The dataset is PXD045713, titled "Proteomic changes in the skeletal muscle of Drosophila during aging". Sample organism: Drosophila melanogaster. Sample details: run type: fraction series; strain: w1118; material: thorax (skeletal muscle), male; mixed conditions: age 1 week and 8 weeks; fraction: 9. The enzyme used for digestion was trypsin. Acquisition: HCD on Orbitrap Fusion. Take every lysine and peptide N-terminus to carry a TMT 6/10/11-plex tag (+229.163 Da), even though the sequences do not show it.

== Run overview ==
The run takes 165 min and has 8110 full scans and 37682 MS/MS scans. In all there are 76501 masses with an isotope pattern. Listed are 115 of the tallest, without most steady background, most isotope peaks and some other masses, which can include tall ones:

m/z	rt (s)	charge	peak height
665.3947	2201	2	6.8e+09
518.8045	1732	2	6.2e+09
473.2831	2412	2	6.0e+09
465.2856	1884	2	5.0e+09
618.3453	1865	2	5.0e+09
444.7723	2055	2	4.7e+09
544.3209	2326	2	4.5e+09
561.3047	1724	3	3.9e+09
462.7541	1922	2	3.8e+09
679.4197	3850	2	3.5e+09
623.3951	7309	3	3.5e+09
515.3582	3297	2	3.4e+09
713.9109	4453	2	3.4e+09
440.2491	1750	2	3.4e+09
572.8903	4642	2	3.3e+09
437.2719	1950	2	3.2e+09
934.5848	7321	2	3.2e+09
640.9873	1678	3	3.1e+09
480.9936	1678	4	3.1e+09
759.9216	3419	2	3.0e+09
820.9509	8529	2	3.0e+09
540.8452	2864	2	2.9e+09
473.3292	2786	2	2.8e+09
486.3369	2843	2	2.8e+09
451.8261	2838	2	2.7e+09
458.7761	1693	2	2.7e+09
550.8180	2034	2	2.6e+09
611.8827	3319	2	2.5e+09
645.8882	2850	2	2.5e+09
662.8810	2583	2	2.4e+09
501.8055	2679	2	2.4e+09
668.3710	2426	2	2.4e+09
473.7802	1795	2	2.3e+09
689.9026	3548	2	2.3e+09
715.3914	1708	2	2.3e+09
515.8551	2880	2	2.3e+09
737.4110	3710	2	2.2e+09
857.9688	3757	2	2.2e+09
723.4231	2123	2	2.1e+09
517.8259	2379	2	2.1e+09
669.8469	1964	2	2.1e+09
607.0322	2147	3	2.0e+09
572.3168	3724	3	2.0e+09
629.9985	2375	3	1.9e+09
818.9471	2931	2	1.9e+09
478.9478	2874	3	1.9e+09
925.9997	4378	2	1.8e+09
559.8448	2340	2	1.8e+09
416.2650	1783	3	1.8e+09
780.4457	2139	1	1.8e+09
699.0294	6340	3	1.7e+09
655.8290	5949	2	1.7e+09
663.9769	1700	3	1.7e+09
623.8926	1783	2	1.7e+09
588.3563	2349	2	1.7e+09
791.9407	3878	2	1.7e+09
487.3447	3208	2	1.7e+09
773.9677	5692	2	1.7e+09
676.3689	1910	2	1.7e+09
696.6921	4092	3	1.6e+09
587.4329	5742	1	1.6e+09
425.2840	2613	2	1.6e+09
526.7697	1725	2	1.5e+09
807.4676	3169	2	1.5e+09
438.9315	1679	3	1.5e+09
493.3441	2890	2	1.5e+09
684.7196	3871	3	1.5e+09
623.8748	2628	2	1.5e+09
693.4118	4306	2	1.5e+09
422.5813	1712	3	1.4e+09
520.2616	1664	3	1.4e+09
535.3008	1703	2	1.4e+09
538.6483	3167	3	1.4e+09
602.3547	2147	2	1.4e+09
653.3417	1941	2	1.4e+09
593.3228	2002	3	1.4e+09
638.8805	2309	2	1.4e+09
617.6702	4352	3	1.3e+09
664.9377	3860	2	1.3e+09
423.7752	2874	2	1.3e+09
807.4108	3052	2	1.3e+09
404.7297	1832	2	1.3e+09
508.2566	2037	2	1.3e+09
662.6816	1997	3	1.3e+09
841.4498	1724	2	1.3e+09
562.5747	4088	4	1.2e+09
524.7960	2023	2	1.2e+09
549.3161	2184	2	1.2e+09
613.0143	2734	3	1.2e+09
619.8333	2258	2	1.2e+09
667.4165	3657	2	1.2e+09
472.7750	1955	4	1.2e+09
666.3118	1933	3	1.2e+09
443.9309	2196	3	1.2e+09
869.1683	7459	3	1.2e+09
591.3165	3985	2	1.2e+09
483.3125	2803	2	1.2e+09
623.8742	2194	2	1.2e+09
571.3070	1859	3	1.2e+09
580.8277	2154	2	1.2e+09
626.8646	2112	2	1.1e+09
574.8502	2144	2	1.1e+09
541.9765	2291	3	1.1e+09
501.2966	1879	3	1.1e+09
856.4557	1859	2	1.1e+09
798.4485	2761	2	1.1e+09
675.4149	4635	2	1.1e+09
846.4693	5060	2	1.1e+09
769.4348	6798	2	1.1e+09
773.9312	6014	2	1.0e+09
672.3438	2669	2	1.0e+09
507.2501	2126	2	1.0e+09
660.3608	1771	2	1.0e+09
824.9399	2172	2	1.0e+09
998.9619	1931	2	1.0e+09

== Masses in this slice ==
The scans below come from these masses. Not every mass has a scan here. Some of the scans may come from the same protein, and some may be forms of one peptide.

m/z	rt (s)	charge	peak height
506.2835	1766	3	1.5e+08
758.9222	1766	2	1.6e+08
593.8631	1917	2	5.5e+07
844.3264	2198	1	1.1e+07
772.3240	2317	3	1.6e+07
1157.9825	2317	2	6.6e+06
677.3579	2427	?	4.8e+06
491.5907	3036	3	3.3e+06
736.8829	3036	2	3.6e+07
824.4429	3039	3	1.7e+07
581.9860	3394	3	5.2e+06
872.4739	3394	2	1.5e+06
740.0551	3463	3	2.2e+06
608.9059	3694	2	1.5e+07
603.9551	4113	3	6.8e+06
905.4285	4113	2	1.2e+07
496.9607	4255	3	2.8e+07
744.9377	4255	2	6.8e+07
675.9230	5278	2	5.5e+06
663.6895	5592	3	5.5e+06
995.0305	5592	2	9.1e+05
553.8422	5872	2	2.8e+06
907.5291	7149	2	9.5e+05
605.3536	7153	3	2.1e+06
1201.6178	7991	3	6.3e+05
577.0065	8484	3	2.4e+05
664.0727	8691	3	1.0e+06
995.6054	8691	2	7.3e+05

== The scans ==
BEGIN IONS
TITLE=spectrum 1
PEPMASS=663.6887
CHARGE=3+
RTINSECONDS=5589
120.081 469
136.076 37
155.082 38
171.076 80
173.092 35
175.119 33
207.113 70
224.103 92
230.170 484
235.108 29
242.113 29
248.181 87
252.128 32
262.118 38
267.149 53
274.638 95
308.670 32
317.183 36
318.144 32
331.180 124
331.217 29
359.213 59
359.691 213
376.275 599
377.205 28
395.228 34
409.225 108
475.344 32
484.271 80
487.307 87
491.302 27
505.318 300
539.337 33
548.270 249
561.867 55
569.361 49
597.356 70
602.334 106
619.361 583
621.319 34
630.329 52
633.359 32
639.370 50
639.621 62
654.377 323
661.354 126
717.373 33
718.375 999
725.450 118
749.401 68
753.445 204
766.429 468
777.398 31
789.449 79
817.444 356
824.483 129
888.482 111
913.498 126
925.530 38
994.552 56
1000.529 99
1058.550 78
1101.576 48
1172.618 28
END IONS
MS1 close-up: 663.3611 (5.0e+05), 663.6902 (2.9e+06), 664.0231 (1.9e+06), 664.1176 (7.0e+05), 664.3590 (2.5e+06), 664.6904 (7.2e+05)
Best match: M(+15.99)GNLGVATSFFNEK
P(correct): 99%
Protein: ATP-dependent RNA helicase bel (bel, Q9VHP0)
Explained peaks: 120.081 -> imm(F), 155.082 -> int AT-H2O, 173.092 -> int AT, 207.113 -> int SF-CO, 230.170 -> tag ion, 235.108 -> int SF, 262.118 -> int FN, 376.275 -> y1, 377.205 -> b1, 484.271 -> b3-CH4SO, 487.307 -> y2-H2O, 505.318 -> y2, 548.270 -> b3, 597.356 -> b4-CH4SO, 602.334 -> y3-NH3, 619.361 -> y3, 633.359 -> a4, 654.377 -> b5-CH4SO, 661.354 -> b4, 718.375 -> b5, 749.401 -> y4-NH3, 753.445 -> b6-CH4SO, 766.429 -> y4, 789.449 -> a6, 817.444 -> b6, 824.483 -> b7-CH4SO, 888.482 -> b7, 913.498 -> y5, 925.530 -> b8-CH4SO, 1000.529 -> y6, 1058.550 -> b9-H2O, 1101.576 -> y7, 1172.618 -> y8

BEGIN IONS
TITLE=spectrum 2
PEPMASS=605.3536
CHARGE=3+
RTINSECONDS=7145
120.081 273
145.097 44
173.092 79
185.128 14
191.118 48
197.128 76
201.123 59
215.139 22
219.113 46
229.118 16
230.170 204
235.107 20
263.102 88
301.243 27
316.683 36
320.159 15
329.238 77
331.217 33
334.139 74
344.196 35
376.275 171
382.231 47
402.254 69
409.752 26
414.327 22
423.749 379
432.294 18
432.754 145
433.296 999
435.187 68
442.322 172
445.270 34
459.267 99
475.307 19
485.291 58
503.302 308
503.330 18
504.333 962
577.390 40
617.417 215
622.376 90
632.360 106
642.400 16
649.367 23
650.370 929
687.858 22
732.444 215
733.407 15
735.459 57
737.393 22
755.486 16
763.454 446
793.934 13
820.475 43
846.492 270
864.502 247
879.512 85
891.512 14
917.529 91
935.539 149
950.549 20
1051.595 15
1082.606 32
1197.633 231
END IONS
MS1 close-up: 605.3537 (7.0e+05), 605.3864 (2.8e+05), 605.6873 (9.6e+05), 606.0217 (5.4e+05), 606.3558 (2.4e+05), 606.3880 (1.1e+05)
Best match: TATFITAFDIAGK
P(correct): 99%
Protein: Apyrase (CG5276, A0AN66)
Explained peaks: 120.081 -> imm(F), 145.097 -> int AT-CO, 173.092 -> int AT, 185.128 -> int IA, 191.118 -> int AF-CO, 197.128 -> int IT-H2O, 201.123 -> int DI-CO, 215.139 -> int IT, 219.113 -> int AF, 229.118 -> int DI, 230.170 -> tag ion, 235.107 -> int FD-CO, 263.102 -> int FD, 320.159 -> int ATF, 331.217 -> b1, 334.139 -> int AFD, 376.275 -> y1, 402.254 -> b2, 433.296 -> y2, 435.187 -> int TAFD, 475.307 -> a3, 485.291 -> b3-H2O, 503.302 -> b3, 504.333 -> y3, 617.417 -> y4, 622.376 -> a4, 632.360 -> b4-H2O, 650.370 -> b4, 732.444 -> y5, 735.459 -> a5, 763.454 -> b5, 846.492 -> b6-H2O, 864.502 -> b6, 879.512 -> y6, 917.529 -> b7-H2O, 935.539 -> b7, 950.549 -> y7, 1051.595 -> y8, 1082.606 -> b8, 1197.633 -> b9

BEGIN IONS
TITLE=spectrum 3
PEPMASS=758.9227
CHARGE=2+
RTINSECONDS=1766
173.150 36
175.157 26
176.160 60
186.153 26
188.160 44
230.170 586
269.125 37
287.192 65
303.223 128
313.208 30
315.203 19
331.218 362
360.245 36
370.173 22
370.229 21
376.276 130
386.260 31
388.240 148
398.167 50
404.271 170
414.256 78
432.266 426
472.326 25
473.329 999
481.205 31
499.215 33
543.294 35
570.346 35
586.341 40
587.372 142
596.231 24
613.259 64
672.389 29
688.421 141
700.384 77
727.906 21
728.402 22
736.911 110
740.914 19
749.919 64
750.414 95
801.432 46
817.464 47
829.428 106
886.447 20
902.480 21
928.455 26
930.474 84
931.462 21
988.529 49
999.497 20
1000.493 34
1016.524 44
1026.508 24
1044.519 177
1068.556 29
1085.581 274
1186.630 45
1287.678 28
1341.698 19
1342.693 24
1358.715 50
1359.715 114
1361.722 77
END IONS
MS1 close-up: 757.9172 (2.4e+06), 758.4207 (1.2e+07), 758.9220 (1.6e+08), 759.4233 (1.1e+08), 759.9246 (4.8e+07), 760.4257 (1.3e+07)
Best match: TTPGNETNPK
P(correct): 99%
Protein: FI09324p (CG30423-RB, B3DMN9)
Explained peaks: 230.170 -> tag ion, 269.125 -> int PGN, 303.223 -> a1, 331.218 -> b1, 370.173 -> int TPGN, 376.276 -> y1, 398.167 -> int PGNE, 404.271 -> a2, 414.256 -> b2-H2O, 432.266 -> b2, 473.329 -> y2, 499.215 -> int PGNET, 543.294 -> y8^2, 570.346 -> y3-NH3, 586.341 -> b4, 587.372 -> y3, 613.259 -> int PGNETN, 672.389 -> a5, 688.421 -> y4, 700.384 -> b5, 749.919 -> parent-H2O^2, 750.414 -> parent-NH3^2, 801.432 -> a6, 817.464 -> y5, 829.428 -> b6, 902.480 -> a7, 930.474 -> b7, 988.529 -> y7, 1016.524 -> a8, 1026.508 -> b8-H2O, 1044.519 -> b8, 1068.556 -> y8-NH3, 1085.581 -> y8, 1186.630 -> y9

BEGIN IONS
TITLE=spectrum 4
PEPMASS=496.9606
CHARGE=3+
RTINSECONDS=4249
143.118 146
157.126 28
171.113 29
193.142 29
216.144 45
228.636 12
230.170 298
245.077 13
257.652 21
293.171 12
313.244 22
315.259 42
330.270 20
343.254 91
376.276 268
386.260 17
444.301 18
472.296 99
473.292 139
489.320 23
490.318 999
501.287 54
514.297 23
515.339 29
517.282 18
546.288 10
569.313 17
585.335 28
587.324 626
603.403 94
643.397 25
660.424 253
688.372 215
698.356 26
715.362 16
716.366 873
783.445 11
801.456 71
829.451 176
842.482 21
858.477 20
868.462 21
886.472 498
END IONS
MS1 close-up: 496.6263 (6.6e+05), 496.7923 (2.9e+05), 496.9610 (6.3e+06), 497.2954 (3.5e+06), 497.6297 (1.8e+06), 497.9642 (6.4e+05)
Best match: LEDELGINK
P(correct): 99%
Protein: Isoform Embryonic of Tropomyosin-2 (Tm2, P09491-2)
Explained peaks: 143.118 -> int LG-CO, 171.113 -> int LG, 230.170 -> tag ion, 245.077 -> int ED, 315.259 -> a1, 343.254 -> b1, 376.276 -> y1, 444.301 -> a2, 472.296 -> b2, 473.292 -> y2-NH3, 490.318 -> y2, 569.313 -> b3-H2O, 587.324 -> b3, 603.403 -> y3, 643.397 -> y4-NH3, 660.424 -> y4, 688.372 -> a4, 698.356 -> b4-H2O, 716.366 -> b4, 801.456 -> a5, 829.451 -> b5, 858.477 -> a6, 868.462 -> b6-H2O, 886.472 -> b6

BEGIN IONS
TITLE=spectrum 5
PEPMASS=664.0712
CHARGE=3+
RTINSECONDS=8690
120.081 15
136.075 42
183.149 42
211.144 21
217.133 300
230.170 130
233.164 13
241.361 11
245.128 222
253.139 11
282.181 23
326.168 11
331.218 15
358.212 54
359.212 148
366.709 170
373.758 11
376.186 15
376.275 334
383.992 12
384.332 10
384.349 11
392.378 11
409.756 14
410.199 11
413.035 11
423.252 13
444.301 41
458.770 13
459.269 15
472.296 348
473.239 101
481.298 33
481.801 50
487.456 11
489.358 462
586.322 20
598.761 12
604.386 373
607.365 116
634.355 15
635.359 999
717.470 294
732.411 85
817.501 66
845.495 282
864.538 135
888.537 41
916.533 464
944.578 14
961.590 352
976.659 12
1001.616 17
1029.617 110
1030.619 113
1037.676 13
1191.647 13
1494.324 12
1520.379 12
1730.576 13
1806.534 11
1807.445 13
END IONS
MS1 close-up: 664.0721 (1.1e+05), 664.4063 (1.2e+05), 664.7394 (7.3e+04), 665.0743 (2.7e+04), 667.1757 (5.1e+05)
Best match: ELYPIALPFLDIK
P(correct): 99%
Protein: Insulin-degrading enzyme (Ide, P22817)
Explained peaks: 120.081 -> imm(F), 136.075 -> imm(Y), 183.149 -> int PI-CO, 211.144 -> int PI, 217.133 -> int PF-CO, 230.170 -> tag ion, 245.128 -> int PF, 282.181 -> int PIA, 331.218 -> a1, 358.212 -> int LPF, 359.212 -> b1, 376.186 -> int FLD, 376.275 -> y1, 444.301 -> a2, 472.296 -> b2, 473.239 -> int PFLD, 481.298 -> y6^2, 489.358 -> y2, 586.322 -> int PFLDI, 604.386 -> y3, 607.365 -> a3, 635.359 -> b3, 717.470 -> y4, 732.411 -> b4, 817.501 -> a5, 845.495 -> b5, 864.538 -> y5, 888.537 -> a6, 916.533 -> b6, 961.590 -> y6, 1001.616 -> a7, 1029.617 -> b7, 1030.619 -> b7 isotope

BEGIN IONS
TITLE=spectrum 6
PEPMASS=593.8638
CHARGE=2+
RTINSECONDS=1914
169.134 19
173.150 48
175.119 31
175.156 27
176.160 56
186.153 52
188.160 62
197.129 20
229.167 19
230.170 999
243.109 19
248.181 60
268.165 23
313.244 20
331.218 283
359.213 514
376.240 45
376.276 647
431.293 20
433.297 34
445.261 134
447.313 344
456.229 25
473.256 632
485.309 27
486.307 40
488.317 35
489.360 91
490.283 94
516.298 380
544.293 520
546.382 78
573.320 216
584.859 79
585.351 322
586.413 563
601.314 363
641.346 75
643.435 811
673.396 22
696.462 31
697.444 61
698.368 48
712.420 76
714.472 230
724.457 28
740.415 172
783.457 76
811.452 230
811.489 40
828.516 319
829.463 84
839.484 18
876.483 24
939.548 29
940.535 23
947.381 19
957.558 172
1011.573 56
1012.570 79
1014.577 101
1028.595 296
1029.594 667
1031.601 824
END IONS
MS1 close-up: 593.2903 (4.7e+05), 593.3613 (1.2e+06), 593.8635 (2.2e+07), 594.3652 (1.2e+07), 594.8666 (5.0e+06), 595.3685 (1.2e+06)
Best match: ENAPVAK
P(correct): 99%
Protein: Ciz1 zinc finger protein, isoform A (Ciz1, Q9VT61)
Explained peaks: 169.134 -> int PV-CO, 197.129 -> int PV, 230.170 -> tag ion, 268.165 -> int APV, 331.218 -> a1, 359.213 -> b1, 376.276 -> y1, 445.261 -> a2, 447.313 -> y2, 456.229 -> b2-NH3, 473.256 -> b2, 516.298 -> a3, 544.293 -> b3, 546.382 -> y3, 584.859 -> parent-H2O^2, 585.351 -> parent-NH3^2, 641.346 -> b4, 643.435 -> y4, 697.444 -> y5-NH3, 712.420 -> a5, 714.472 -> y5, 740.415 -> b5, 783.457 -> a6, 811.452 -> b6, 811.489 -> y6-NH3, 828.516 -> y6

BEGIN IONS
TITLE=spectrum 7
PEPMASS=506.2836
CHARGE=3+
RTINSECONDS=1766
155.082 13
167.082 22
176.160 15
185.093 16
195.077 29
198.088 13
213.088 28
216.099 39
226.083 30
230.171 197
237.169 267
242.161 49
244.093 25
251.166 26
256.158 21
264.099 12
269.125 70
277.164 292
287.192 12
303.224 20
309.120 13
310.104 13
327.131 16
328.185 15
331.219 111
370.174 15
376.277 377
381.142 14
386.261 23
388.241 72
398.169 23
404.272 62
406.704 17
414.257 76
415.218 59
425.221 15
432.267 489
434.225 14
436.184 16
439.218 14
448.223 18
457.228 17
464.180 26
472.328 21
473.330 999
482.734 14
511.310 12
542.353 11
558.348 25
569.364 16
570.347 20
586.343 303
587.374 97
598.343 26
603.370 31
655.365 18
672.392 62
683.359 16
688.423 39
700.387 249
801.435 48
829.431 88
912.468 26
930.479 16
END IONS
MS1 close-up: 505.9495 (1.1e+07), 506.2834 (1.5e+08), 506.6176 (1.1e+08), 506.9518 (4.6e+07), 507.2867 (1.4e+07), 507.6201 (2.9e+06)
Same neutral mass as scan 3, at another charge and at about the same time. Shared peaks include that scan's b4, b5, b6, b7, y1, y2, y3 and y4.
Best match: TTPGNETNPK
P(correct): 99%
Protein: FI09324p (CG30423-RB, B3DMN9)
Explained peaks: 155.082 -> int PG, 198.088 -> int TN-H2O, 216.099 -> int TN, 226.083 -> int NE-H2O, 230.171 -> tag ion, 237.169 -> y2^2, 244.093 -> int NE, 269.125 -> int PGN, 303.224 -> a1, 331.219 -> b1, 370.174 -> int TPGN, 376.277 -> y1, 398.169 -> int PGNE, 404.272 -> a2, 414.257 -> b2-H2O, 432.267 -> b2, 473.330 -> y2, 511.310 -> b3-H2O, 558.348 -> a4, 569.364 -> y3-H2O, 570.347 -> y3-NH3, 586.343 -> b4, 587.374 -> y3, 672.392 -> a5, 683.359 -> b5-NH3, 688.423 -> y4, 700.387 -> b5, 801.435 -> a6, 829.431 -> b6, 912.468 -> b7-H2O, 930.479 -> b7

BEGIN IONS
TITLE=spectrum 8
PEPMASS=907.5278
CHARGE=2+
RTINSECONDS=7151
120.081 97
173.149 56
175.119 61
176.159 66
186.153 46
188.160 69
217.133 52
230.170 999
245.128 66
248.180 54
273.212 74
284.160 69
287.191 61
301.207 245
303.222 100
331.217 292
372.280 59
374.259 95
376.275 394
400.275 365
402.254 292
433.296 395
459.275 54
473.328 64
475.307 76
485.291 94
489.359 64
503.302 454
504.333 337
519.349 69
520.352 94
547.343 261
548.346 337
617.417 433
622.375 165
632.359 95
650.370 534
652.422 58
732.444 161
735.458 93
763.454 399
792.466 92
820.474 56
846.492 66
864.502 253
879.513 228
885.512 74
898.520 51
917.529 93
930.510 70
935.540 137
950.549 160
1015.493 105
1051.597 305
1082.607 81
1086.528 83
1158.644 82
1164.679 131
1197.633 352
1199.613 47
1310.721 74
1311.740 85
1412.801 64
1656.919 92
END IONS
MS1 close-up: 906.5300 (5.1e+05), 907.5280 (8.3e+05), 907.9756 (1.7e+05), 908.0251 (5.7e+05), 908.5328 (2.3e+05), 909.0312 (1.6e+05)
Same neutral mass as scan 2, in a different charge state and at about the same time. Shared peaks include that scan's y1, y2, y3, y4, y5, y6, y7 and y8.
Best match: TATFITAFDIAGK
P(correct): 99%
Protein: Apyrase (CG5276, A0AN66)
Explained peaks: 120.081 -> imm(F), 230.170 -> tag ion, 303.222 -> a1, 331.217 -> b1, 374.259 -> a2, 376.275 -> y1, 402.254 -> b2, 433.296 -> y2, 475.307 -> a3, 485.291 -> b3-H2O, 503.302 -> b3, 504.333 -> y3, 617.417 -> y4, 622.375 -> a4, 632.359 -> b4-H2O, 650.370 -> b4, 732.444 -> y5, 735.458 -> a5, 763.454 -> b5, 846.492 -> b6-H2O, 864.502 -> b6, 879.513 -> y6, 898.520 -> parent-H2O^2, 917.529 -> b7-H2O, 935.540 -> b7, 950.549 -> y7, 1051.597 -> y8, 1082.607 -> b8, 1164.679 -> y9, 1197.633 -> b9, 1310.721 -> b10, 1311.740 -> y10, 1412.801 -> y11

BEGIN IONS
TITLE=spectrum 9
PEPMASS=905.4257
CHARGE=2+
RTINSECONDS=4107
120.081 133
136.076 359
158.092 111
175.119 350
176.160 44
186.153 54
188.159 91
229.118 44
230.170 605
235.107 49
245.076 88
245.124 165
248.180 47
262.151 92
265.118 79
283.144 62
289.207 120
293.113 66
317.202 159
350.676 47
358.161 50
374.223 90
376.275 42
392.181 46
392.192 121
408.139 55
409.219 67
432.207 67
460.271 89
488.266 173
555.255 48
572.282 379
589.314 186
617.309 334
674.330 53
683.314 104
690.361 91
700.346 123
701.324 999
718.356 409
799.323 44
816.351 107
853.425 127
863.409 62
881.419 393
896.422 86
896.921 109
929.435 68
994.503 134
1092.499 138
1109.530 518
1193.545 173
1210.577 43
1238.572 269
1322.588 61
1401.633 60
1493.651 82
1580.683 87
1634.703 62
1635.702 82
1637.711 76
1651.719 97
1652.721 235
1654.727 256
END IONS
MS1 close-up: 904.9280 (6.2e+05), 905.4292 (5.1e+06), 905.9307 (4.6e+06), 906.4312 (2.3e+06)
Best match: SGNETYLDEYFSR
P(correct): 99%
Protein: ALG-2 interacting protein X (ALiX, Q9VB05)
Explained peaks: 120.081 -> imm(F), 136.076 -> imm(Y), 158.092 -> y1-NH3, 175.119 -> y1, 229.118 -> int LD, 230.170 -> tag ion, 235.107 -> int FS, 245.076 -> int DE, 245.124 -> y2-NH3, 262.151 -> y2, 265.118 -> int TY, 289.207 -> a1, 293.113 -> int EY, 317.202 -> b1, 358.161 -> int LDE, 374.223 -> b2, 392.181 -> int YLD, 392.192 -> y3-NH3, 408.139 -> int DEY, 409.219 -> y3, 460.271 -> a3, 488.266 -> b3, 555.255 -> y4-NH3, 572.282 -> y4, 589.314 -> a4, 617.309 -> b4, 683.314 -> y5-H2O, 690.361 -> a5, 700.346 -> b5-H2O, 701.324 -> y5, 718.356 -> b5, 799.323 -> y6-NH3, 816.351 -> y6, 853.425 -> a6, 863.409 -> b6-H2O, 881.419 -> b6, 896.422 -> parent-H2O^2, 896.921 -> parent-NH3^2, 929.435 -> y7, 994.503 -> b7, 1092.499 -> y8, 1109.530 -> b8, 1193.545 -> y9, 1210.577 -> a9, 1238.572 -> b9, 1322.588 -> y10, 1401.633 -> b10, 1493.651 -> y12

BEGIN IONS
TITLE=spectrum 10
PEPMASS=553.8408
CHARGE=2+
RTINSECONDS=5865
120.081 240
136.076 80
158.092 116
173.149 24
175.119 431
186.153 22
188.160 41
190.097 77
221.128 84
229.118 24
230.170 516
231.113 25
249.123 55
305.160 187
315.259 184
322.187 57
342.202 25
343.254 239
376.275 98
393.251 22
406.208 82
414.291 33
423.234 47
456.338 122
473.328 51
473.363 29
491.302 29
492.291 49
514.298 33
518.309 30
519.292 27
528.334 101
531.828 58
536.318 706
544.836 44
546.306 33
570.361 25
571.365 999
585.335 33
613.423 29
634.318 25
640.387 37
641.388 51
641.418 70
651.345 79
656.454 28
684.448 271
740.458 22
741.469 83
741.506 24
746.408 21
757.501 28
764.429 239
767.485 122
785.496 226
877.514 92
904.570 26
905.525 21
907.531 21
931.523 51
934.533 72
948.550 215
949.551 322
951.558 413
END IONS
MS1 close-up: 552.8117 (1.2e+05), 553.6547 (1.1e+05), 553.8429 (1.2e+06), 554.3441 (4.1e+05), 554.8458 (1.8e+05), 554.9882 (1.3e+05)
Best match: ILDITFR
P(correct): 99%
Protein: No long nerve cord, isoform C (nolo, Q0E8N3)
Explained peaks: 120.081 -> imm(F), 158.092 -> y1-NH3, 175.119 -> y1, 221.128 -> int TF-CO, 229.118 -> int LD, 230.170 -> tag ion, 231.113 -> int TF-H2O, 249.123 -> int TF, 305.160 -> y2-NH3, 315.259 -> a1, 322.187 -> y2, 342.202 -> int LDI, 343.254 -> b1, 406.208 -> y3-NH3, 423.234 -> y3, 456.338 -> b2, 518.309 -> y4-H2O, 519.292 -> y4-NH3, 536.318 -> y4, 544.836 -> parent-H2O^2, 571.365 -> b3, 634.318 -> y5-NH3, 651.345 -> y5, 656.454 -> a4, 684.448 -> b4, 757.501 -> a5, 764.429 -> y6, 767.485 -> b5-H2O, 785.496 -> b5

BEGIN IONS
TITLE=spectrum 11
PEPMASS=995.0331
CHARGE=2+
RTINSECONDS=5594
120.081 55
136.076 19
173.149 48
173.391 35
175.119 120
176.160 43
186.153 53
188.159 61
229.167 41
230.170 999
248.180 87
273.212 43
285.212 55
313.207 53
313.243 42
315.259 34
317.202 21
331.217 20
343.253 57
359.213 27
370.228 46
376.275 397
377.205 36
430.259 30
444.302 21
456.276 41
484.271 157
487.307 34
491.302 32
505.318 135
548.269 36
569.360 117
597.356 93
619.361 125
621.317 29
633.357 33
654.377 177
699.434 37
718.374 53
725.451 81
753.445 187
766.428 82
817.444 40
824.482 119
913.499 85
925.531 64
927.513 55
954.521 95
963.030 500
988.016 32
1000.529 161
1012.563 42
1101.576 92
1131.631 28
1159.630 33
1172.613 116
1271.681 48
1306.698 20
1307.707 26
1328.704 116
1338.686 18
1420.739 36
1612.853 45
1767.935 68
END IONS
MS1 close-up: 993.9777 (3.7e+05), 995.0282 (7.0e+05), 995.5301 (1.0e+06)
The same neutral mass as scan 1, in a different charge state and at about the same time. Shared peaks include scan 1's y1, y2, y3, y4, y5, y6, y7 and y8.
Best match: M(+15.99)GNLGVATSFFNEK
P(correct): 99%
Protein: ATP-dependent RNA helicase bel (bel, Q9VHP0)
Explained peaks: 120.081 -> imm(F), 230.170 -> tag ion, 370.228 -> b2-CH4SO, 376.275 -> y1, 377.205 -> b1, 484.271 -> b3-CH4SO, 487.307 -> y2-H2O, 505.318 -> y2, 548.269 -> b3, 597.356 -> b4-CH4SO, 619.361 -> y3, 654.377 -> b5-CH4SO, 718.374 -> b5, 753.445 -> b6-CH4SO, 766.428 -> y4, 817.444 -> b6, 824.482 -> b7-CH4SO, 913.499 -> y5, 925.531 -> b8-CH4SO, 963.030 -> parent-CH4SO^2, 1000.529 -> y6, 1012.563 -> b9-CH4SO, 1101.576 -> y7, 1159.630 -> b10-CH4SO, 1172.613 -> y8, 1271.681 -> y9, 1306.698 -> b11-CH4SO, 1307.707 -> b11-CH4SO isotope, 1328.704 -> y10, 1420.739 -> b12-CH4SO, 1612.853 -> y13

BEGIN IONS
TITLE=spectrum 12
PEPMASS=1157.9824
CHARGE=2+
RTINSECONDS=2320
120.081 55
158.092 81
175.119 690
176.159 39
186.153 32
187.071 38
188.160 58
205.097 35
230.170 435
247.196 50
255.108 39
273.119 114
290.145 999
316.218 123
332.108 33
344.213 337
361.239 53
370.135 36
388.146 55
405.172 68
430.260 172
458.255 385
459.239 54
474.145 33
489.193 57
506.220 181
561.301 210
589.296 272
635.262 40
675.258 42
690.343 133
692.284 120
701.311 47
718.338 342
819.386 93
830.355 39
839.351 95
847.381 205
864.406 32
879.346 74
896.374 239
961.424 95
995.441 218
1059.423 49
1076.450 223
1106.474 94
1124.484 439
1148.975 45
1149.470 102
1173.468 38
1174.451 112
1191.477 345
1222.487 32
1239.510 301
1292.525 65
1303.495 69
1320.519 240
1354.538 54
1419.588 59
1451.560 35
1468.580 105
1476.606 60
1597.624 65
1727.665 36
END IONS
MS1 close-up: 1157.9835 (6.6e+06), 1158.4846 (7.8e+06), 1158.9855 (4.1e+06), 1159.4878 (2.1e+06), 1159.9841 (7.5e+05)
Best match: NNMEENDDEVGFGETDDR
P(correct): 99%
Protein: Calpain-B (CalpB, Q9VT65)
Explained peaks: 120.081 -> imm(F), 158.092 -> y1-NH3, 175.119 -> y1, 187.071 -> int GE, 205.097 -> int GF, 230.170 -> tag ion, 273.119 -> y2-NH3, 290.145 -> y2, 316.218 -> a1, 332.108 -> int TDD, 344.213 -> b1, 388.146 -> y3-NH3, 405.172 -> y3, 430.260 -> a2, 458.255 -> b2, 474.145 -> int ENDD, 489.193 -> y4-NH3, 506.220 -> y4, 561.301 -> a3, 589.296 -> b3, 635.262 -> y5, 675.258 -> y6-NH3, 690.343 -> a4, 692.284 -> y6, 701.311 -> b4-NH3, 718.338 -> b4, 819.386 -> a5, 830.355 -> b5-NH3, 839.351 -> y7, 847.381 -> b5, 879.346 -> y8-NH3, 896.374 -> y8, 961.424 -> b6, 995.441 -> y9, 1059.423 -> b7-NH3, 1076.450 -> b7, 1106.474 -> y10-H2O, 1124.484 -> y10, 1148.975 -> parent-H2O^2, 1149.470 -> parent-NH3^2, 1173.468 -> b8-H2O, 1174.451 -> b8-NH3, 1191.477 -> b8, 1222.487 -> y11-NH3, 1239.510 -> y11, 1292.525 -> a9, 1303.495 -> b9-NH3, 1320.519 -> b9, 1354.538 -> y12, 1419.588 -> b10, 1451.560 -> y13-NH3, 1468.580 -> y13, 1476.606 -> b11, 1597.624 -> y14

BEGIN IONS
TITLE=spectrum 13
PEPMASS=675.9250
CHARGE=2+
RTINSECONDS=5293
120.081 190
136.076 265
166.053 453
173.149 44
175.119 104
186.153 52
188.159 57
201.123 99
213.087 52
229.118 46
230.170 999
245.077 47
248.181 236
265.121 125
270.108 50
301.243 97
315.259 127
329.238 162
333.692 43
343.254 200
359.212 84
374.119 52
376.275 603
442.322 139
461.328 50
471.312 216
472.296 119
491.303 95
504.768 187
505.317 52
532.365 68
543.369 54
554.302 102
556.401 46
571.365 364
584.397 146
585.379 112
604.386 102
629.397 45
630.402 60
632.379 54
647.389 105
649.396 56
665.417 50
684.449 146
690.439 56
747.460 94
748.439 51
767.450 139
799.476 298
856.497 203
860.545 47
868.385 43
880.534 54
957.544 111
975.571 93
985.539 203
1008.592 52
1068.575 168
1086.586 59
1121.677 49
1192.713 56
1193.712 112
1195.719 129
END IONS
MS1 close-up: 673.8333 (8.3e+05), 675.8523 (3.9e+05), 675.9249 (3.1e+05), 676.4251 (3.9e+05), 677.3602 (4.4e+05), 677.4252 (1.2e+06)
Best match: LQIYLDK
P(correct): 99%
Protein: Putative protein kinase C delta type homolog (Pkcdelta, P83099)
Explained peaks: 136.076 -> imm(Y), 230.170 -> tag ion, 315.259 -> a1, 343.254 -> b1, 376.275 -> y1, 471.312 -> b2, 491.303 -> y2, 556.401 -> a3, 584.397 -> b3, 604.386 -> y3, 747.460 -> b4, 767.450 -> y4, 860.545 -> b5, 880.534 -> y5, 975.571 -> b6, 1008.592 -> y6

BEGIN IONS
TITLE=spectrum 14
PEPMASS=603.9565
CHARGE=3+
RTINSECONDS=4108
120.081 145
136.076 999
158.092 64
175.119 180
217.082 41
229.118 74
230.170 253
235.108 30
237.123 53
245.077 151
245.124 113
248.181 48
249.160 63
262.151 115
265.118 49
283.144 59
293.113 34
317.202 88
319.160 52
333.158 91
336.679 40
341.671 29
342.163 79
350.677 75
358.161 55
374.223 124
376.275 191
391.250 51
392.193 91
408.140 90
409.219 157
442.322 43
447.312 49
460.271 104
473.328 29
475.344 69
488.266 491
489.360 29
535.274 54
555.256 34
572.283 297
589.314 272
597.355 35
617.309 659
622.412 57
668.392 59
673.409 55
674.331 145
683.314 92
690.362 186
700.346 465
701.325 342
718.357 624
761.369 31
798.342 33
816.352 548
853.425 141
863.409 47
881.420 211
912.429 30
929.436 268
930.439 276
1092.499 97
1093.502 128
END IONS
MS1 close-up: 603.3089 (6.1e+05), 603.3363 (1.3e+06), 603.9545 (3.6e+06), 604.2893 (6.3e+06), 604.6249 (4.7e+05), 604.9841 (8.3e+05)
Same neutral mass as scan 9, in a different charge state and at about the same time. Shared peaks include that scan's y1, y2, y3, y4, y5, y6, y7 and y8.
Best match: SGNETYLDEYFSR
P(correct): 99%
Protein: ALG-2 interacting protein X (ALiX, Q9VB05)
Explained peaks: 120.081 -> imm(F), 136.076 -> imm(Y), 158.092 -> y1-NH3, 175.119 -> y1, 217.082 -> int DE-CO, 229.118 -> int LD, 230.170 -> tag ion, 235.108 -> int FS, 237.123 -> int TY-CO, 245.077 -> int DE, 245.124 -> y2-NH3, 262.151 -> y2, 265.118 -> int TY, 293.113 -> int EY, 317.202 -> b1, 342.163 -> y5-H2O^2, 358.161 -> int LDE, 374.223 -> b2, 392.193 -> y3-NH3, 408.140 -> int DEY, 409.219 -> y3, 460.271 -> a3, 488.266 -> b3, 555.256 -> y4-NH3, 572.283 -> y4, 589.314 -> a4, 617.309 -> b4, 683.314 -> y5-H2O, 690.362 -> a5, 700.346 -> b5-H2O, 701.325 -> y5, 718.357 -> b5, 798.342 -> y6-H2O, 816.352 -> y6, 853.425 -> a6, 863.409 -> b6-H2O, 881.420 -> b6, 929.436 -> y7, 930.439 -> y7 isotope, 1092.499 -> y8, 1093.502 -> y8 isotope

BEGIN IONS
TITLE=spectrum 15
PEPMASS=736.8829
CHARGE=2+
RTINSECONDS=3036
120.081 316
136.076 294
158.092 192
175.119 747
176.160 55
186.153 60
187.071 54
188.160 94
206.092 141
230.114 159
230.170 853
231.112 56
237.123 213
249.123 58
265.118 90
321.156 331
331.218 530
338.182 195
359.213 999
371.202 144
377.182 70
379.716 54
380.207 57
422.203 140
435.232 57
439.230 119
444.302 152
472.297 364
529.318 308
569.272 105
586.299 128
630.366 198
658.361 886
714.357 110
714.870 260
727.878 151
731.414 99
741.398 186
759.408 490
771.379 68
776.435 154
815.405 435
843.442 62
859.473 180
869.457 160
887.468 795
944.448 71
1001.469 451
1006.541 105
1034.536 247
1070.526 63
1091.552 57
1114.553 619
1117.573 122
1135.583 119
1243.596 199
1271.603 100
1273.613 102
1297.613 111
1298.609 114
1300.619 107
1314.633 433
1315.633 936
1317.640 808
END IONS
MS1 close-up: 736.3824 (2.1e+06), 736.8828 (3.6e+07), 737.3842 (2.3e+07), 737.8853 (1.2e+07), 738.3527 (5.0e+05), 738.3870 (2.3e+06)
Best match: ELGETQFTYR
P(correct): 99%
Protein: Nuclear pore membrane glycoprotein 210 (Gp210, A1Z6H7)
Explained peaks: 120.081 -> imm(F), 136.076 -> imm(Y), 158.092 -> y1-NH3, 175.119 -> y1, 187.071 -> int GE, 230.114 -> int TQ, 230.170 -> tag ion, 231.112 -> int FT-H2O, 237.123 -> int TY-CO, 249.123 -> int FT, 265.118 -> int TY, 321.156 -> y2-NH3, 331.218 -> a1, 338.182 -> y2, 359.213 -> b1, 377.182 -> int TQF, 422.203 -> y3-NH3, 439.230 -> y3, 444.302 -> a2, 472.297 -> b2, 529.318 -> b3, 569.272 -> y4-NH3, 586.299 -> y4, 630.366 -> a4, 658.361 -> b4, 714.357 -> y5, 727.878 -> parent-H2O^2, 731.414 -> a5, 741.398 -> b5-H2O, 759.408 -> b5, 815.405 -> y6, 859.473 -> a6, 869.457 -> b6-H2O, 887.468 -> b6, 944.448 -> y7, 1001.469 -> y8, 1006.541 -> a7, 1034.536 -> b7, 1114.553 -> y9, 1117.573 -> b8-H2O, 1135.583 -> b8

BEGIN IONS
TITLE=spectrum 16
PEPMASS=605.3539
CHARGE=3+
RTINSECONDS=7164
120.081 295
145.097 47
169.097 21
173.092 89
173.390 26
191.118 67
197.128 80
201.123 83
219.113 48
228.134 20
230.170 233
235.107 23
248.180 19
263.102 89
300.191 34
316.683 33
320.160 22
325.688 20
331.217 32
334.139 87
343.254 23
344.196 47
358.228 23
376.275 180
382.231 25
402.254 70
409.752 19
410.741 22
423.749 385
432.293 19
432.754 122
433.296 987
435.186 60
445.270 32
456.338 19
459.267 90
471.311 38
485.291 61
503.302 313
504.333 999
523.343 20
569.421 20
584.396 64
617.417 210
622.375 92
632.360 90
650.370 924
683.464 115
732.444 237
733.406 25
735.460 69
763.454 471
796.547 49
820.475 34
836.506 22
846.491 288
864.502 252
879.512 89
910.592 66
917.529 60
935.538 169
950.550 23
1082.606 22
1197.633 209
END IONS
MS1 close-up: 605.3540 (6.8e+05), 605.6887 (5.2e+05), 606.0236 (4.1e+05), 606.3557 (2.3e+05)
The same precursor as scan 2 and at about the same time. The peaks in common include that scan's b9, y1, y2, y3, y4, y5, y6 and y7.
Best match: TATFITAFDIAGK
P(correct): 99%
Protein: Apyrase (CG5276, A0AN66)
Explained peaks: 120.081 -> imm(F), 145.097 -> int AT-CO, 173.092 -> int AT, 191.118 -> int AF-CO, 219.113 -> int AF, 230.170 -> tag ion, 235.107 -> int FD-CO, 263.102 -> int FD, 320.160 -> int ATF, 331.217 -> b1, 334.139 -> int AFD, 376.275 -> y1, 402.254 -> b2, 433.296 -> y2, 435.186 -> int TAFD, 485.291 -> b3-H2O, 503.302 -> b3, 504.333 -> y3, 617.417 -> y4, 622.375 -> a4, 632.360 -> b4-H2O, 650.370 -> b4, 732.444 -> y5, 735.460 -> a5, 763.454 -> b5, 836.506 -> a6, 846.491 -> b6-H2O, 864.502 -> b6, 879.512 -> y6, 917.529 -> b7-H2O, 935.538 -> b7, 950.550 -> y7, 1082.606 -> b8, 1197.633 -> b9

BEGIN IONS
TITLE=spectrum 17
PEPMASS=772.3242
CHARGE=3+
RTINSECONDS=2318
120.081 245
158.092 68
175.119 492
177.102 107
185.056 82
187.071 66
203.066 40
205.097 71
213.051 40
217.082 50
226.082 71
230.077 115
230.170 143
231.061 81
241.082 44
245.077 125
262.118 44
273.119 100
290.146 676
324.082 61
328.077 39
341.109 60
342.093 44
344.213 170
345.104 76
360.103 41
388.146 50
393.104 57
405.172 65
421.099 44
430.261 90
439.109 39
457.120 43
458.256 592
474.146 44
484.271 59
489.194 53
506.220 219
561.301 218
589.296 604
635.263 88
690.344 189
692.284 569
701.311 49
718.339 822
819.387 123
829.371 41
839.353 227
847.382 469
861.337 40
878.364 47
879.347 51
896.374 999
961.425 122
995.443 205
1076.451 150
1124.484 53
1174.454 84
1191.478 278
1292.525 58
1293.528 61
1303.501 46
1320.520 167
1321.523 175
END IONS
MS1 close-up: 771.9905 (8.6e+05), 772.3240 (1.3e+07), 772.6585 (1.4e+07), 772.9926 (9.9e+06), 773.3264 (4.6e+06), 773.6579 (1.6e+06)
Same neutral mass as scan 12, at another charge and at about the same time. The peaks in common include scan 12's y3, y4, y5, y6, y7, y8, y9 and y10.
Best match: NNMEENDDEVGFGETDDR
P(correct): 99%
Protein: Calpain-B (CalpB, Q9VT65)
Explained peaks: 120.081 -> imm(F), 158.092 -> y1-NH3, 175.119 -> y1, 177.102 -> int GF-CO, 187.071 -> int GE, 203.066 -> int DD-CO, 205.097 -> int GF, 217.082 -> int TD, 230.077 -> int ND, 230.170 -> tag ion, 231.061 -> int DD, 245.077 -> int DE, 262.118 -> int GFG, 273.119 -> y2-NH3, 290.146 -> y2, 342.093 -> int DDE-H2O, 344.213 -> b1, 345.104 -> int NDD, 360.103 -> int DDE, 388.146 -> y3-NH3, 405.172 -> y3, 430.261 -> a2, 458.256 -> b2, 474.146 -> int ENDD, 489.194 -> y4-NH3, 506.220 -> y4, 561.301 -> a3, 589.296 -> b3, 635.263 -> y5, 690.344 -> a4, 692.284 -> y6, 701.311 -> b4-NH3, 718.339 -> b4, 819.387 -> a5, 829.371 -> b5-H2O, 839.353 -> y7, 847.382 -> b5, 878.364 -> y8-H2O, 879.347 -> y8-NH3, 896.374 -> y8, 961.425 -> b6, 995.443 -> y9, 1076.451 -> b7, 1124.484 -> y10, 1174.454 -> b8-NH3, 1191.478 -> b8, 1292.525 -> a9, 1293.528 -> a9 isotope, 1303.501 -> b9-NH3, 1320.520 -> b9, 1321.523 -> b9 isotope

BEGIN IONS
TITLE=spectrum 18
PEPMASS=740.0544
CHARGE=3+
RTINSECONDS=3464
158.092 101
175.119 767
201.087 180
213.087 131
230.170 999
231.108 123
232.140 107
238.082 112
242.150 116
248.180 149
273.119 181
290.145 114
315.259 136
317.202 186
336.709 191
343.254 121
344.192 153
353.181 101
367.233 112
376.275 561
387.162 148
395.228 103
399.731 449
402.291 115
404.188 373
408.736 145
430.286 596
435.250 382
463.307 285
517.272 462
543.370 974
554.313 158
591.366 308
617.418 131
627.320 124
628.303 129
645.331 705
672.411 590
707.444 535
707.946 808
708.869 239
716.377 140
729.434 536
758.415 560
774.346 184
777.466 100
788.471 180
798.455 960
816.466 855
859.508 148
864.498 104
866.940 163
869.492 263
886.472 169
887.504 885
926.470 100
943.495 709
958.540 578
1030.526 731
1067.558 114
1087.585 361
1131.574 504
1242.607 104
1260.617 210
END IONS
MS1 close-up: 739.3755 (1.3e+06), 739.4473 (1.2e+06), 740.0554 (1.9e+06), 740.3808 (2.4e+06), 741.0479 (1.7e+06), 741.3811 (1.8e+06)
Best match: SIIEGSAAETSGQIQINDR
P(correct): 99%
Protein: Uncharacterized protein, isoform C (Dmel\CG15803, A0A0B4LIC4)
Explained peaks: 158.092 -> y1-NH3, 175.119 -> y1, 201.087 -> int AE, 230.170 -> tag ion, 242.150 -> int QI, 273.119 -> y2-NH3, 290.145 -> y2, 317.202 -> b1, 387.162 -> y3-NH3, 402.291 -> a2, 404.188 -> y3, 430.286 -> b2, 517.272 -> y4, 543.370 -> b3, 627.320 -> y5-H2O, 628.303 -> y5-NH3, 645.331 -> y5, 672.411 -> b4, 729.434 -> b5, 758.415 -> y6, 788.471 -> a6, 798.455 -> b6-H2O, 816.466 -> b6, 859.508 -> a7, 869.492 -> b7-H2O, 886.472 -> y7, 887.504 -> b7, 926.470 -> y8-NH3, 943.495 -> y8, 958.540 -> b8, 1030.526 -> y9, 1087.585 -> b9, 1131.574 -> y10, 1242.607 -> y11-H2O, 1260.617 -> y11

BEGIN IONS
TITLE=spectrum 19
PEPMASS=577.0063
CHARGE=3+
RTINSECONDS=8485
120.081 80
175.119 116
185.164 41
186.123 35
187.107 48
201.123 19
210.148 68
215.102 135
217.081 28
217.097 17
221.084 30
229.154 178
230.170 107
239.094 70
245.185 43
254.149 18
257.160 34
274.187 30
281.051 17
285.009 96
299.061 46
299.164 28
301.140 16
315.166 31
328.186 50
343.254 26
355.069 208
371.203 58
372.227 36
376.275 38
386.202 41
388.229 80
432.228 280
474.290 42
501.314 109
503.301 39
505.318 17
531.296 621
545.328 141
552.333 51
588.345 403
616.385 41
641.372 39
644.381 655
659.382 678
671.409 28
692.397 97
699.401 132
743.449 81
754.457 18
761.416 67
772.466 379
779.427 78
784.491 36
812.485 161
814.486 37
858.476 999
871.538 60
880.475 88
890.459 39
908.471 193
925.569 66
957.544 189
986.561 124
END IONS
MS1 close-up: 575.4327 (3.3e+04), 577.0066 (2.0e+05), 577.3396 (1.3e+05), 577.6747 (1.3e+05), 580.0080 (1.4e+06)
Best match: SDVIVDVIASLNVR
P(correct): 99%
Protein: Nuclear pore membrane glycoprotein 210 (Gp210, A1Z6H7)
Explained peaks: 175.119 -> y1, 187.107 -> int DV-CO, 201.123 -> int SL, 215.102 -> int DV, 230.170 -> tag ion, 257.160 -> y2-NH3, 274.187 -> y2, 315.166 -> int SLN, 328.186 -> int DVI, 371.203 -> y3-NH3, 386.202 -> int ASLN, 388.229 -> y3, 432.228 -> b2, 501.314 -> y4, 503.301 -> a3, 531.296 -> b3, 588.345 -> y5, 616.385 -> a4, 641.372 -> y6-H2O, 644.381 -> b4, 659.382 -> y6, 743.449 -> b5, 754.457 -> y7-H2O, 772.466 -> y7, 858.476 -> b6, 871.538 -> y8, 957.544 -> b7, 986.561 -> y9

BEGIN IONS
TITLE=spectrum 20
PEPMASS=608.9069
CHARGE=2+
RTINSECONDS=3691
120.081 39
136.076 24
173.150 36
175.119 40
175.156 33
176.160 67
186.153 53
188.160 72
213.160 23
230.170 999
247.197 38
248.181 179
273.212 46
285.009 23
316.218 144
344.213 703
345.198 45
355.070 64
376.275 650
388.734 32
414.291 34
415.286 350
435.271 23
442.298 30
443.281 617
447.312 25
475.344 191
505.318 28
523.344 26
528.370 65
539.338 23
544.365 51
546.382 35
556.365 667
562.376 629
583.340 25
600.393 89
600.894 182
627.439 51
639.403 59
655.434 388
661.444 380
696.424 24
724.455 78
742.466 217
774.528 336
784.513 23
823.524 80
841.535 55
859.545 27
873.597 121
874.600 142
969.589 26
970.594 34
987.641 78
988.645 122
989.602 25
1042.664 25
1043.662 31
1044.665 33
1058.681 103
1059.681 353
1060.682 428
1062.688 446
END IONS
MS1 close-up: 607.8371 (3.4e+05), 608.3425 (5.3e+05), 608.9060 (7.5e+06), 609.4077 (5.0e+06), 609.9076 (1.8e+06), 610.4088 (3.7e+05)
Best match: NVLVSVK
P(correct): 99%
Protein: Ciz1 zinc finger protein, isoform A (Ciz1, Q9VT61)
Explained peaks: 213.160 -> int VL, 230.170 -> tag ion, 316.218 -> a1, 344.213 -> b1, 376.275 -> y1, 415.286 -> a2, 443.281 -> b2, 475.344 -> y2, 528.370 -> a3, 539.338 -> b3-NH3, 544.365 -> y3-H2O, 556.365 -> b3, 562.376 -> y3, 600.393 -> parent-NH3^2, 627.439 -> a4, 655.434 -> b4, 661.444 -> y4, 724.455 -> b5-H2O, 742.466 -> b5, 774.528 -> y5, 823.524 -> b6-H2O, 841.535 -> b6, 873.597 -> y6

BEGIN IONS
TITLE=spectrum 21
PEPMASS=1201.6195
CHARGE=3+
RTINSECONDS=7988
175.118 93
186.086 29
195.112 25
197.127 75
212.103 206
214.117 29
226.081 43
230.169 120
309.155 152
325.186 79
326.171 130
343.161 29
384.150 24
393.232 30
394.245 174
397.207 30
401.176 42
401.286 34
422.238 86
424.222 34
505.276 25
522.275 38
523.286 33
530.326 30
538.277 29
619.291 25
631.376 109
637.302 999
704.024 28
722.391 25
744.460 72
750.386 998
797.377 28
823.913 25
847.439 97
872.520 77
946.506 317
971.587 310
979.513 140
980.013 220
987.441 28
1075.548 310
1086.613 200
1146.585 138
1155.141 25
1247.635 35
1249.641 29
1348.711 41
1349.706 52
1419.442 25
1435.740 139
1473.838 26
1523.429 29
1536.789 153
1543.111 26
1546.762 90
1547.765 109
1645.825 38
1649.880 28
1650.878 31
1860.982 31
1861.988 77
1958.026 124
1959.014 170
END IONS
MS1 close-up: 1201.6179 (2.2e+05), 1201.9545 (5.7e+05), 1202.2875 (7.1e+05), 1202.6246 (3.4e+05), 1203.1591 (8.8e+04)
Best match: YEDIPVEATGQNVPPNITSFDDVQLTEIIR
P(correct): 99%
Protein: ATP-dependent RNA helicase bel (bel, Q9VHP0)
Explained peaks: 175.118 -> y1, 186.086 -> int GQ, 195.112 -> int PP, 197.127 -> int PV, 212.103 -> int PN, 214.117 -> int NV, 230.169 -> tag ion, 309.155 -> int PPN, 325.186 -> int PNI, 326.171 -> int DIP, 343.161 -> int DVQ, 393.232 -> b1, 397.207 -> int PVEA, 401.176 -> int TGQN, 401.286 -> y3, 422.238 -> int PPNI, 522.275 -> b2, 523.286 -> int PPNIT, 530.326 -> y4, 619.291 -> b3-H2O, 631.376 -> y5, 637.302 -> b3, 722.391 -> a4, 744.460 -> y6, 750.386 -> b4, 847.439 -> b5, 872.520 -> y7, 946.506 -> b6, 971.587 -> y8, 979.513 -> y17^2, 980.013 -> y17^2 isotope, 1075.548 -> b7, 1086.613 -> y9, 1146.585 -> b8, 1247.635 -> b9, 1348.711 -> y11, 1349.706 -> y11 isotope, 1435.740 -> y12, 1536.789 -> y13, 1546.762 -> b12, 1547.765 -> b12 isotope, 1645.825 -> b13, 1649.880 -> y14, 1650.878 -> y14 isotope, 1860.982 -> y16, 1958.026 -> y17, 1959.014 -> y17 isotope

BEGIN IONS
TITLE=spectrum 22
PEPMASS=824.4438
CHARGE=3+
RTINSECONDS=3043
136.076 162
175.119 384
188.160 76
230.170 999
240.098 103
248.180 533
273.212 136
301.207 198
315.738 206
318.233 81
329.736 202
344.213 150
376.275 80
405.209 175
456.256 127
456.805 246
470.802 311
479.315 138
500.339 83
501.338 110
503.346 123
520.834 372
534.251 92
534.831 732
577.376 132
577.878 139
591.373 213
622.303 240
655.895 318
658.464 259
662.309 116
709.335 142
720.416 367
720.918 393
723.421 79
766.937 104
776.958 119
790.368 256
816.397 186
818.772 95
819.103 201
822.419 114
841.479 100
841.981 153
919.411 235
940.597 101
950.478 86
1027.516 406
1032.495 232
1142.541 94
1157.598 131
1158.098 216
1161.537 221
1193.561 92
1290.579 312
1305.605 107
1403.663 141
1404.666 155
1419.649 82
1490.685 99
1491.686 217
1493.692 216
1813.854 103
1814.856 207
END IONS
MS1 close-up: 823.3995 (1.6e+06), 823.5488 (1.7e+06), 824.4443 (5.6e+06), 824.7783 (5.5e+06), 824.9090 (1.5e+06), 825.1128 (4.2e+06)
Best match: AKPGQQIEELEQQETER
P(correct): 99%
Protein: No long nerve cord, isoform C (nolo, Q0E8N3)
Explained peaks: 175.119 -> y1, 230.170 -> tag ion, 273.212 -> a1, 301.207 -> b1, 329.736 -> b2^2, 405.209 -> y3, 470.802 -> b5^2, 534.251 -> y4, 534.831 -> b6^2, 591.373 -> b7^2, 655.895 -> b8^2, 658.464 -> b2, 662.309 -> y5, 720.416 -> b9^2, 720.918 -> b9^2 isotope, 776.958 -> b10^2, 790.368 -> y6, 818.772 -> parent-NH3^3, 819.103 -> parent-NH3^3 isotope, 841.479 -> b11^2, 841.981 -> b11^2 isotope, 919.411 -> y7, 940.597 -> b5, 1032.495 -> y8, 1161.537 -> y9, 1290.579 -> y10, 1403.663 -> y11, 1404.666 -> y11 isotope, 1813.854 -> y15, 1814.856 -> y15 isotope

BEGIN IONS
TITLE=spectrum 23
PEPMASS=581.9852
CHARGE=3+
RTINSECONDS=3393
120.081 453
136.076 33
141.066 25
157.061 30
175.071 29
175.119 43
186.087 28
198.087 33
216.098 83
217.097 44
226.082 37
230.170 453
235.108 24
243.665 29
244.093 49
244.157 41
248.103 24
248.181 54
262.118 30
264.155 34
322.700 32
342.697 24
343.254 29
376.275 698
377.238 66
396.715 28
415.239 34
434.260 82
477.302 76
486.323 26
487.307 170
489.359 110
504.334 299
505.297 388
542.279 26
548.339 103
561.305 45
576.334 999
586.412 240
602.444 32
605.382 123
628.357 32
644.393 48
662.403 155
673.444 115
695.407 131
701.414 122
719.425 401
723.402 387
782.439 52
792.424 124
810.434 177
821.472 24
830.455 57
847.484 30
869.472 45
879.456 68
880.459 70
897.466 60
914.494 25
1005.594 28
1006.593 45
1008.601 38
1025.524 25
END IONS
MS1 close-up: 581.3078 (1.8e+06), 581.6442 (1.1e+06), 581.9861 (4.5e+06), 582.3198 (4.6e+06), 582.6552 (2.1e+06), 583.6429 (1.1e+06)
Best match: FGAAFSSQGGTQK
P(correct): 99%
Protein: Chitin deacetylase-like 5, isoform B (Cda5, Q9VPI3)
Explained peaks: 120.081 -> imm(F), 157.061 -> int SS-H2O, 175.071 -> int SS, 186.087 -> int QG, 198.087 -> int SQ-H2O, 216.098 -> int SQ, 217.097 -> int FS-H2O, 230.170 -> tag ion, 235.108 -> int FS, 244.157 -> y2-NH3^2, 322.700 -> y4-H2O^2, 376.275 -> y1, 377.238 -> b1, 415.239 -> y6-H2O^2, 434.260 -> b2, 477.302 -> a3, 486.323 -> y2-H2O, 487.307 -> y2-NH3, 504.334 -> y2, 505.297 -> b3, 548.339 -> a4, 576.334 -> b4, 605.382 -> y3, 644.393 -> y4-H2O, 662.403 -> y4, 695.407 -> a5, 701.414 -> y5-H2O, 719.425 -> y5, 723.402 -> b5, 782.439 -> a6, 792.424 -> b6-H2O, 810.434 -> b6, 830.455 -> y6-NH3, 847.484 -> y6, 869.472 -> a7, 879.456 -> b7-H2O, 880.459 -> b7-H2O isotope, 897.466 -> b7, 1025.524 -> b8

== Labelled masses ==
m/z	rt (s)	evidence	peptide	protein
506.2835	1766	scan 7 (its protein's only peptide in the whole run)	TTPGNETNPK	FI09324p (B3DMN9) (rests on one peptide)
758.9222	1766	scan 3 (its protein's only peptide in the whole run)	TTPGNETNPK	FI09324p (B3DMN9) (rests on one peptide)
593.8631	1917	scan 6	ENAPVAK	Ciz1
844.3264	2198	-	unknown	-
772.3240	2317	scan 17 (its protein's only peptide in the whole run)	NNMEENDDEVGFGETDDR	CalpB (rests on one peptide)
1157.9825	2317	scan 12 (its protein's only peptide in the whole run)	NNMEENDDEVGFGETDDR	CalpB (rests on one peptide)
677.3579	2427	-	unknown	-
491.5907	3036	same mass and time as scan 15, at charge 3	ELGETQFTYR	Gp210
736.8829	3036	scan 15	ELGETQFTYR	Gp210
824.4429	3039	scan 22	AKPGQQIEELEQQETER	nolo
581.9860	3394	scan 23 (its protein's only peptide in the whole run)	FGAAFSSQGGTQK	Cda5 (rests on one peptide)
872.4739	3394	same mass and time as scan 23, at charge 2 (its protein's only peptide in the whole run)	FGAAFSSQGGTQK	Cda5 (rests on one peptide)
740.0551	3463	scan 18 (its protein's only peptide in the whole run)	SIIEGSAAETSGQIQINDR	Uncharacterized protein, isoform C (A0A0B4LIC4) (rests on one peptide)
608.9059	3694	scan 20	NVLVSVK	Ciz1
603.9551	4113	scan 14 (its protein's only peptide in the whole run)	SGNETYLDEYFSR	ALiX (rests on one peptide)
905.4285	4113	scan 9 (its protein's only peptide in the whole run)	SGNETYLDEYFSR	ALiX (rests on one peptide)
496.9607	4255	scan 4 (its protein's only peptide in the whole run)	LEDELGINK	Tm2 (rests on one peptide)
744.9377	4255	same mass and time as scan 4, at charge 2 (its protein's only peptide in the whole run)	LEDELGINK	Tm2 (rests on one peptide)
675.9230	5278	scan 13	LQIYLDK	Pkcdelta
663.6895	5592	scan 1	M(+15.99)GNLGVATSFFNEK	bel
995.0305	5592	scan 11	M(+15.99)GNLGVATSFFNEK	bel
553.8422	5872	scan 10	ILDITFR	nolo
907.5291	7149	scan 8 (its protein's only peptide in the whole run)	TATFITAFDIAGK	Apyrase (A0AN66) (rests on one peptide)
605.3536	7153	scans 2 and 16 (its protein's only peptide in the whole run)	TATFITAFDIAGK	Apyrase (A0AN66) (rests on one peptide)
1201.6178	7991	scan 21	YEDIPVEATGQNVPPNITSFDDVQLTEIIR	bel
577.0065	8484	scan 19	SDVIVDVIASLNVR	Gp210
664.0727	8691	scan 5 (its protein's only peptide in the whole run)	ELYPIALPFLDIK	Ide (rests on one peptide)
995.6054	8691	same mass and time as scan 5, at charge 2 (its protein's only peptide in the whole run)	ELYPIALPFLDIK	Ide (rests on one peptide)

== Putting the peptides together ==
- Scans 1, 11 and 21: 2 peptides of ATP-dependent RNA helicase bel (bel, Q9VHP0). These scans cover residues 278-307 and 653-666 of its 798 residues.
- Scans 6 and 20: 2 peptides of Ciz1 zinc finger protein, isoform A (Ciz1, Q9VT61). These scans cover residues 836-842 and 890-896 of its 919 residues.
- Scans 10 and 22: 2 peptides of No long nerve cord, isoform C (nolo, Q0E8N3). These scans cover residues 887-893 and 915-931 of its 1394 residues.
- Scans 15 and 19: 2 peptides of Nuclear pore membrane glycoprotein 210 (Gp210, A1Z6H7). These scans cover residues 105-118 and 692-701 of its 1876 residues.